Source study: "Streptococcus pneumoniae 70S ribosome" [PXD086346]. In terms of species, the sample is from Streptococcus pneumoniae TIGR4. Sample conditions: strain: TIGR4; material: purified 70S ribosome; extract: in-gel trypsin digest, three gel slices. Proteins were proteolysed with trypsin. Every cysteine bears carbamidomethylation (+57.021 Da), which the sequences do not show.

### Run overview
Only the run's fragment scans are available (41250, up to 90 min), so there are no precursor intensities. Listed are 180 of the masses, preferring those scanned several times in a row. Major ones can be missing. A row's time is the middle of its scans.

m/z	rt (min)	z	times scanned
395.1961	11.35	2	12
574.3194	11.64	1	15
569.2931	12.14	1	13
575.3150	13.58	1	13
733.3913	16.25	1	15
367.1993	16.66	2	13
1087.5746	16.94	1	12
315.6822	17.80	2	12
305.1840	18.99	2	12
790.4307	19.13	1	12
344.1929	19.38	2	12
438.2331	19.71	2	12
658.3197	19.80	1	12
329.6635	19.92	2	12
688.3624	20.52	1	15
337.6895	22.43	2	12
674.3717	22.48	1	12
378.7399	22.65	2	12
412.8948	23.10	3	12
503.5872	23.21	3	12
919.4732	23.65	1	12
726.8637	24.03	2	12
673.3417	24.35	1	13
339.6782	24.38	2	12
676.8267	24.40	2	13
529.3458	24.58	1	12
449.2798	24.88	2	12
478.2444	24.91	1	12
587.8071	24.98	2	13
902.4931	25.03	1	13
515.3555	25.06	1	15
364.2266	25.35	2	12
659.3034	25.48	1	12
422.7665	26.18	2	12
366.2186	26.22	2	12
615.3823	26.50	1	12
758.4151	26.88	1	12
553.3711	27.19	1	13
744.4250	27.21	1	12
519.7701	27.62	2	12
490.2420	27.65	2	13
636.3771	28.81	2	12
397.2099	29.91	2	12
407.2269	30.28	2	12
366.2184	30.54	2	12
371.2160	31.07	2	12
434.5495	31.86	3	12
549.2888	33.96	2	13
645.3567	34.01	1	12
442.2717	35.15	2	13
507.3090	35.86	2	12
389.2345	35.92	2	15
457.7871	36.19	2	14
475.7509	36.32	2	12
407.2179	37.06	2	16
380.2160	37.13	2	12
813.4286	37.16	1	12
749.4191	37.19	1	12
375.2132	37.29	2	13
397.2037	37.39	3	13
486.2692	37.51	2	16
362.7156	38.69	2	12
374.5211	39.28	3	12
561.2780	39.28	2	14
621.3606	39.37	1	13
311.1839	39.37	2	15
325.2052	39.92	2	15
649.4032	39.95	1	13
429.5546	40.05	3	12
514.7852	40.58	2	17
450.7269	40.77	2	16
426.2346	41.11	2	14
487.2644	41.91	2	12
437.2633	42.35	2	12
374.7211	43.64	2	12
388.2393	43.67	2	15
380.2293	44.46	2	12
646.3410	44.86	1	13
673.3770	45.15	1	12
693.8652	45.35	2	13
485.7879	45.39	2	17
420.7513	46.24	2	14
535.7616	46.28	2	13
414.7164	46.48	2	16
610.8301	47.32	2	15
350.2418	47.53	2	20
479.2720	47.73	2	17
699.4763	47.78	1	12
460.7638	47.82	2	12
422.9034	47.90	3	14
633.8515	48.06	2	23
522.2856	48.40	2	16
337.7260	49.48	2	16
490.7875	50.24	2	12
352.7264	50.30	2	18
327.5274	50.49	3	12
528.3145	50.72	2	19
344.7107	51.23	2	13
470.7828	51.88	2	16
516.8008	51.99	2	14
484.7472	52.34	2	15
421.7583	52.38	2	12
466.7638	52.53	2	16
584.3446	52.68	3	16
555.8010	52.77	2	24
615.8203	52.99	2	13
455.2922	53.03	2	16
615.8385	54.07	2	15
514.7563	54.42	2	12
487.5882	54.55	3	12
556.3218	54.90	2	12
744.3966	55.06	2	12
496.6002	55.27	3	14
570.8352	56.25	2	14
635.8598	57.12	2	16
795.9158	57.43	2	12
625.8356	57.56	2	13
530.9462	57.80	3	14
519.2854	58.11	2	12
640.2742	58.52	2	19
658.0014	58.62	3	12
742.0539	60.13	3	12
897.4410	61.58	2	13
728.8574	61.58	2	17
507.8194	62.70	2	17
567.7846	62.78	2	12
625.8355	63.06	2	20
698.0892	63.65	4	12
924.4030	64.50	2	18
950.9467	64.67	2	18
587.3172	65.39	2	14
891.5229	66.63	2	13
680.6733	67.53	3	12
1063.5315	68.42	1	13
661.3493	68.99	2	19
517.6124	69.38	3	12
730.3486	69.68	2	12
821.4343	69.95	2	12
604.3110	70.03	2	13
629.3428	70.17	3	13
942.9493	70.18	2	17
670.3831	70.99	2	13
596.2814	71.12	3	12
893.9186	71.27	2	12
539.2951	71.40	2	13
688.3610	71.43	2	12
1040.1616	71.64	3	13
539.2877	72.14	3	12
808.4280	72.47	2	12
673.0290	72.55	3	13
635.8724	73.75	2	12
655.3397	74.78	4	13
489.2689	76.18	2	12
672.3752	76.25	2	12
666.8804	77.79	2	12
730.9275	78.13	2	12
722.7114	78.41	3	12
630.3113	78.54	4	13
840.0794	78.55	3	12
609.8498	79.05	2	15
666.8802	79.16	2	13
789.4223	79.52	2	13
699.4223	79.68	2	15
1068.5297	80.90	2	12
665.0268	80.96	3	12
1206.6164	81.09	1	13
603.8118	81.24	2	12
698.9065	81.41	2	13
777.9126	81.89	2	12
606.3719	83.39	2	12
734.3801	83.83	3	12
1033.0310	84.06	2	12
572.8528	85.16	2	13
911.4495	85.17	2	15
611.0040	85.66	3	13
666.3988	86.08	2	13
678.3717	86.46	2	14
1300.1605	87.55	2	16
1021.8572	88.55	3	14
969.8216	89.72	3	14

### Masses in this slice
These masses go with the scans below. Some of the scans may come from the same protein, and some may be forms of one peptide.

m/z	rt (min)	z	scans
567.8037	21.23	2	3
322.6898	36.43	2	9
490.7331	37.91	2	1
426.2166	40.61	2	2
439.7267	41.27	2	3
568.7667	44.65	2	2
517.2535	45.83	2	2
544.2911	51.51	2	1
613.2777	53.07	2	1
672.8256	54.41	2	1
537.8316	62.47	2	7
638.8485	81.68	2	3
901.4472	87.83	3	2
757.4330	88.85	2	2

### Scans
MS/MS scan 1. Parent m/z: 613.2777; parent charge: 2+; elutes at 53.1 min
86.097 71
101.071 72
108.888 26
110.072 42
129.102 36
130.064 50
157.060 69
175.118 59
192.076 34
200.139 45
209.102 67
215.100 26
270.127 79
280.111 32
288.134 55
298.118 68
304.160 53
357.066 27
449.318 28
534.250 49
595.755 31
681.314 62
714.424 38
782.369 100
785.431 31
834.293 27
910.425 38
Top candidate: EWQTFTEER
Probability correct: 0.99
From: Immunity protein (SP_1988, A0A0H2URR8)
Peak labels: imm. Q (101.071), y1 (175.118), a2 (288.134), b2-H2O (298.118), y2 (304.160), y4 (534.250), y5 (681.314), y6 (782.369), y7 (910.425)

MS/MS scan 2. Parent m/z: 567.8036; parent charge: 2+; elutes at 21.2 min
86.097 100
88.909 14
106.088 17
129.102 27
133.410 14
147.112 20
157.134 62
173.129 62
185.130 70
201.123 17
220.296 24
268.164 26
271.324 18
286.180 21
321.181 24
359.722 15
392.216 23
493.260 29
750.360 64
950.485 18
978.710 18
Top candidate: LATVEQTASSK
Probability correct: 0.99
From: DNA mismatch repair protein HexA (hexA, P0A3R3)
Peak labels: imm. L/I (86.097), y1-H2O (129.102), y1 (147.112), a2 (157.134), int TV-CO (173.129), b2 (185.130), int TV (201.123), b3-H2O (268.164), b3 (286.180), y3 (321.181), y4 (392.216), y5 (493.260), y7 (750.360), y9 (950.485)

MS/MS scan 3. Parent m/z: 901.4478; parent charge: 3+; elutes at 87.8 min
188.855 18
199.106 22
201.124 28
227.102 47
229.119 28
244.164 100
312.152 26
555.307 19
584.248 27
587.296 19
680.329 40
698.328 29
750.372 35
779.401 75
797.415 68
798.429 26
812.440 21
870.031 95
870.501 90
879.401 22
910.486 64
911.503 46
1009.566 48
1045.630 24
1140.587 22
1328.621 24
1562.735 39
Top candidate: VHTSTATVLVMPEVEEVEYDIDPK picked at isotope +1
Probability correct: 0.90
From: Peptide chain release factor 1 (prfA, Q97R20)
Peak labels: int PE-CO (199.106), int PE (227.102), int EV (229.119), y2 (244.164), int PEVEE (584.248), y5 (587.296), b7-H2O (680.329), b7 (698.328), y6 (750.372), b8-H2O (779.401), b8 (797.415), y7 (879.401), b9 (910.486), b10 (1009.566), b11 (1140.587)

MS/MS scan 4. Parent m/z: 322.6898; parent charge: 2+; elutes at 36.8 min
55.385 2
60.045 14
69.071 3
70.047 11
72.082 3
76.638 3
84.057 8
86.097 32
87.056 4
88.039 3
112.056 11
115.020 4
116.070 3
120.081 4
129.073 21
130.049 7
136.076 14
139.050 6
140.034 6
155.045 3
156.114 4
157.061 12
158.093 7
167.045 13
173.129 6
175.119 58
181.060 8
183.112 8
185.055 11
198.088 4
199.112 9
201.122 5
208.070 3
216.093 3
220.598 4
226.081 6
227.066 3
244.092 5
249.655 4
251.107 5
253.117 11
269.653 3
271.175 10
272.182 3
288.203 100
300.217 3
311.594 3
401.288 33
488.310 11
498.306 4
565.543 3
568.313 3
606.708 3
Top candidate: no confident match

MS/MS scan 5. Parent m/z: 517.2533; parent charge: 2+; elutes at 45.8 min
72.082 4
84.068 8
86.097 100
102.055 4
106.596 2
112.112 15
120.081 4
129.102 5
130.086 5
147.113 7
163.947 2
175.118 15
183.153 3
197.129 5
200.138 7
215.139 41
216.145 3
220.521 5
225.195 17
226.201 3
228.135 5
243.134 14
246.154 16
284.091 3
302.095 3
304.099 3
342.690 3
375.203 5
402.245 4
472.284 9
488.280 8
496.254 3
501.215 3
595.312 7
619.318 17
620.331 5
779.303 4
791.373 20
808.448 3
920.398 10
Top candidate: IEGDMLEAR
Probability correct: 0.99
From: DNA mismatch repair protein HexA (hexA, P0A3R3)
Peak labels: imm. L/I (86.097), imm. E (102.055), y1 (175.118), a2 (215.139), b2 (243.134), y2 (246.154), int EGD (302.095), y3 (375.203), y4 (488.280), y5 (619.318), y7 (791.373), y8 (920.398)

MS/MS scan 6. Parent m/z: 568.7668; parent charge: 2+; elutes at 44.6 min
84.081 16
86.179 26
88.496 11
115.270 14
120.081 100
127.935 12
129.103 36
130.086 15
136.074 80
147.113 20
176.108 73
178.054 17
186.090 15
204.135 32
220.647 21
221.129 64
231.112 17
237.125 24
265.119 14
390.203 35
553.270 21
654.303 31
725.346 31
Top candidate: FTYATYGEGK
Probability correct: 0.99
From: Immunity protein (SP_1988, A0A0H2URR8)
Peak labels: imm. K-NH3 (84.081), imm. F (120.081), y1-H2O (129.103), y1-NH3 (130.086), imm. Y (136.074), y1 (147.113), y2 (204.135), a2 (221.129), b2-H2O (231.112), int TY-CO (237.125), int TY (265.119), y4 (390.203), y5 (553.270), y6 (654.303), y7 (725.346)

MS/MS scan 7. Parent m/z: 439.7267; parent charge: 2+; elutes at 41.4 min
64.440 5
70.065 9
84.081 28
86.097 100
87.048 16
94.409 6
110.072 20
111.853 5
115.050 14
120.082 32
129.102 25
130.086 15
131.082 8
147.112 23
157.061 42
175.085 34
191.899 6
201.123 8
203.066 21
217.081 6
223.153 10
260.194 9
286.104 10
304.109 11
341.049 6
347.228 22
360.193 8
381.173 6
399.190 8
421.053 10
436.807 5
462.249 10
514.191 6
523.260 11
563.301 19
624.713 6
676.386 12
Top candidate: SDLTDSLK
Probability correct: 0.99
From: DNA mismatch repair protein HexA (hexA, P0A3R3)
Peak labels: imm. K-NH3 (84.081), imm. L/I (86.097), y1-H2O (129.102), y1-NH3 (130.086), y1 (147.112), int SL (201.123), b2 (203.066), int TD (217.081), y2 (260.194), y3 (347.228), b4-H2O (399.190), y4 (462.249), y5 (563.301), y6 (676.386)

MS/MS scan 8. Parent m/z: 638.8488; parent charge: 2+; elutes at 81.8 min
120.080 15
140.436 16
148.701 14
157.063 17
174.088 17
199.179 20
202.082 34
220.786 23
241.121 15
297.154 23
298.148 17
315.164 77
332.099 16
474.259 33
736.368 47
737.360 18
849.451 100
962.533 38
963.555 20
Top candidate: NSLILFDELGR
Probability correct: 0.99
From: DNA mismatch repair protein HexA (hexA, P0A3R3)
Peak labels: imm. F (120.080), a2 (174.088), b2 (202.082), b3-H2O (297.154), b3 (315.164), y4 (474.259), y6 (736.368), y7 (849.451), y8 (962.533)

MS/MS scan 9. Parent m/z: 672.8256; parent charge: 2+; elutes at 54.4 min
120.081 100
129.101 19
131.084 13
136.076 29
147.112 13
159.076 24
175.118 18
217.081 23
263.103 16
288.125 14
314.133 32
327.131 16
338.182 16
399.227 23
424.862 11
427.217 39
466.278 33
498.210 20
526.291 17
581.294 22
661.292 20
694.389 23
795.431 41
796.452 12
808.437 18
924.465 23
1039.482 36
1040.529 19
Top candidate: TGFDETLDKYR
Probability correct: 0.99
From: DNA mismatch repair protein HexA (hexA, P0A3R3)
Peak labels: imm. F (120.081), a2 (131.084), imm. Y (136.076), b2 (159.076), y1 (175.118), int FD (263.103), y2 (338.182), y3 (466.278), y4 (581.294), y5 (694.389), y6 (795.431), y7 (924.465)

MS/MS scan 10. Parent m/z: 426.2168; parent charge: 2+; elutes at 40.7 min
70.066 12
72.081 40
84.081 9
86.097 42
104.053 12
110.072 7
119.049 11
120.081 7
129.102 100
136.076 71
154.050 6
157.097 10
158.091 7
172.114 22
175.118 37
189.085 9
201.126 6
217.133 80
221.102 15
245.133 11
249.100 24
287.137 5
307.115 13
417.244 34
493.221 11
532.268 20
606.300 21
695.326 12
Top candidate: GVYDIER
Probability correct: 0.98
From: DNA mismatch repair protein HexA (hexA, P0A3R3)
Peak labels: imm. V (72.081), imm. L/I (86.097), a2 (129.102), imm. Y (136.076), b2 (157.097), y1-NH3 (158.091), y1 (175.118), y2-NH3 (287.137), y3 (417.244), y4 (532.268), y5 (695.326)

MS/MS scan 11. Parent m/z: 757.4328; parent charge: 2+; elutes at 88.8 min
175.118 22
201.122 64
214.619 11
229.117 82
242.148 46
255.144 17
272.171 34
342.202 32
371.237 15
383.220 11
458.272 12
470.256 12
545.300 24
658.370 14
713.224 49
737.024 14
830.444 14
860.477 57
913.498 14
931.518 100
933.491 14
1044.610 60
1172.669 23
Top candidate: DLLQLATTLSSVPR
Probability correct: 0.99
From: DNA mismatch repair protein HexA (hexA, P0A3R3)
Peak labels: y1 (175.118), a2 (201.122), b2 (229.117), int LQ (242.148), y2-NH3 (255.144), y2 (272.171), b3 (342.202), y3 (371.237), y4 (458.272), b4 (470.256), y5 (545.300), y8 (860.477), y9-H2O (913.498), y9 (931.518), y10 (1044.610), y11 (1172.669)

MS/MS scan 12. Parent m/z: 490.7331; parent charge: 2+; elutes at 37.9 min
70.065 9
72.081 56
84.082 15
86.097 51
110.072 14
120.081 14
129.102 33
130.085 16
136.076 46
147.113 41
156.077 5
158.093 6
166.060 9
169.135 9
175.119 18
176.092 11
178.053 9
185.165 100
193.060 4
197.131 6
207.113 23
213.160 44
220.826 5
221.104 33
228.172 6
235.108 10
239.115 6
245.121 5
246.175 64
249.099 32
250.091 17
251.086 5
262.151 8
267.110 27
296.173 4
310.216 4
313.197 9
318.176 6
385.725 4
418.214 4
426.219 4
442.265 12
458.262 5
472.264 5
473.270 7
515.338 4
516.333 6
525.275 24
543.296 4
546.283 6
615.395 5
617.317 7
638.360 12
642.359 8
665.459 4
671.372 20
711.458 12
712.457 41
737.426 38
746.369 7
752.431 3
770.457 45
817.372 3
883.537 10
Top candidate: YAEAQGWR
Probability correct: 0.90
From: Peptide chain release factor 1 (prfA, Q97R20)
Peak labels: imm. Y (136.076), y1-NH3 (158.093), y1 (175.119), a2 (207.113), b2 (235.108), y3 (418.214), y4 (546.283), y5 (617.317), y6 (746.369)

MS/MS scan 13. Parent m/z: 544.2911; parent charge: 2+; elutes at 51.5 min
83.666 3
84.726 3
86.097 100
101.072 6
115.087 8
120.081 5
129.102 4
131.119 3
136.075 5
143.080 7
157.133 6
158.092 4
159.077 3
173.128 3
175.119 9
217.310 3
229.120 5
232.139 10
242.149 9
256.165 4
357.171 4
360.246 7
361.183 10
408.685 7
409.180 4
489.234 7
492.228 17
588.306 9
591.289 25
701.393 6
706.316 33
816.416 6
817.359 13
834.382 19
Top candidate: ASLDLVENAR
Probability correct: 0.99
From: DNA mismatch repair protein HexA (hexA, P0A3R3)
Peak labels: imm. L/I (86.097), y1-NH3 (158.092), b2 (159.077), y1 (175.119), y4 (489.234), y5 (588.306), y6 (701.393), y7 (816.416)
Likely also present: AAIQDVMEGR, charge 2, m/z 545.27; its peaks: b2 (143.080), y2 (232.139), b3 (256.165), y3 (361.183), y5 (591.289), y6 (706.316)

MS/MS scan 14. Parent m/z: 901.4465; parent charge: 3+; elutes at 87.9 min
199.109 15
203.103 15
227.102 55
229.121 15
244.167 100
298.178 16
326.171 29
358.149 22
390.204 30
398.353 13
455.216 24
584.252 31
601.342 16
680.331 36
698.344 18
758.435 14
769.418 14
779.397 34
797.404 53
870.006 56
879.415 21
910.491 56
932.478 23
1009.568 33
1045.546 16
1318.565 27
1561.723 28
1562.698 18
Top candidate: VHTSTATVLVMPEVEEVEYDIDPK picked at isotope +1
Probability correct: 0.90
From: Peptide chain release factor 1 (prfA, Q97R20)
Peak labels: int PE-CO (199.109), int PE (227.102), y2 (244.167), int PEV (326.171), b8-H2O 2+ (390.204), int PEVEE (584.252), b7-H2O (680.331), b7 (698.344), a8 (769.418), b8-H2O (779.397), b8 (797.404), y7 (879.415), b9 (910.491), b10 (1009.568), y13 (1561.723)

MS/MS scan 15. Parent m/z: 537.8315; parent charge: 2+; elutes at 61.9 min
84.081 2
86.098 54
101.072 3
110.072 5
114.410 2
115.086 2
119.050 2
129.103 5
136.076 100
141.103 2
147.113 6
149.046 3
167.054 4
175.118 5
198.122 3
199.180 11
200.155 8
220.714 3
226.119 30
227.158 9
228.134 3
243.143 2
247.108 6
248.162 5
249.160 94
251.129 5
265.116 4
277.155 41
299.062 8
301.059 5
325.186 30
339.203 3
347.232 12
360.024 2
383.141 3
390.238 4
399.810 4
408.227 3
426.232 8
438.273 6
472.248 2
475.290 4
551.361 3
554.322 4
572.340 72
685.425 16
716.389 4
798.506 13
Top candidate: YIILPQVTK
Probability correct: 0.99
From: Amino acid ABC transporter, permease protein (SP_1502, A0A0H2UQS3)
Peak labels: imm. K-NH3 (84.081), imm. L/I (86.098), imm. Q (101.072), y1-H2O (129.103), imm. Y (136.076), y1 (147.113), int PQ-CO (198.122), int PQ (226.119), int QV (228.134), y2 (248.162), a2 (249.160), b2 (277.155), int PQV (325.186), int LPQ (339.203), y3 (347.232), b3 (390.238), int PQVT (426.232), int LPQV (438.273), y4 (475.290), y5 (572.340), y6 (685.425), y7 (798.506)

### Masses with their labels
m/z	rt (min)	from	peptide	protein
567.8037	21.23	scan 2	LATVEQTASSK	hexA
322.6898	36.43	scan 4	unknown	-
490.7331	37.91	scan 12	YAEAQGWR	prfA
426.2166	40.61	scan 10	GVYDIER	hexA
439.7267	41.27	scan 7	SDLTDSLK	hexA
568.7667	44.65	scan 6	FTYATYGEGK	Immunity protein (A0A0H2URR8)
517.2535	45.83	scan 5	IEGDMLEAR	hexA
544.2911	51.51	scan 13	ASLDLVENAR	hexA
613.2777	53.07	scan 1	EWQTFTEER	Immunity protein (A0A0H2URR8)
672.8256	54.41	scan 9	TGFDETLDKYR	hexA
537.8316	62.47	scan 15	YIILPQVTK	Amino acid ABC transporter, permease protein (A0A0H2UQS3)
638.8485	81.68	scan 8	NSLILFDELGR	hexA
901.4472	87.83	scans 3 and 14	VHTSTATVLVMPEVEEVEYDIDPK picked at isotope +1	prfA
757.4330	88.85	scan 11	DLLQLATTLSSVPR	hexA

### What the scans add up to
- Scans 1 and 6: 2 peptides of Immunity protein (SP_1988, A0A0H2URR8). These scans cover residues 84-93 and 351-359 of its 677 residues.
- Scans 2, 5, 7, 8, 9, 10, 11 and 13: 8 peptides of DNA mismatch repair protein HexA (hexA, P0A3R3). These scans cover residues 212-222, 258-267, 323-337, 351-364, 414-424, 496-504 and 675-685 of its 844 residues.
- Scans 3, 12 and 14: 2 peptides of Peptide chain release factor 1 (prfA, Q97R20). These scans cover residues 140-147 and 198-221 of its 359 residues.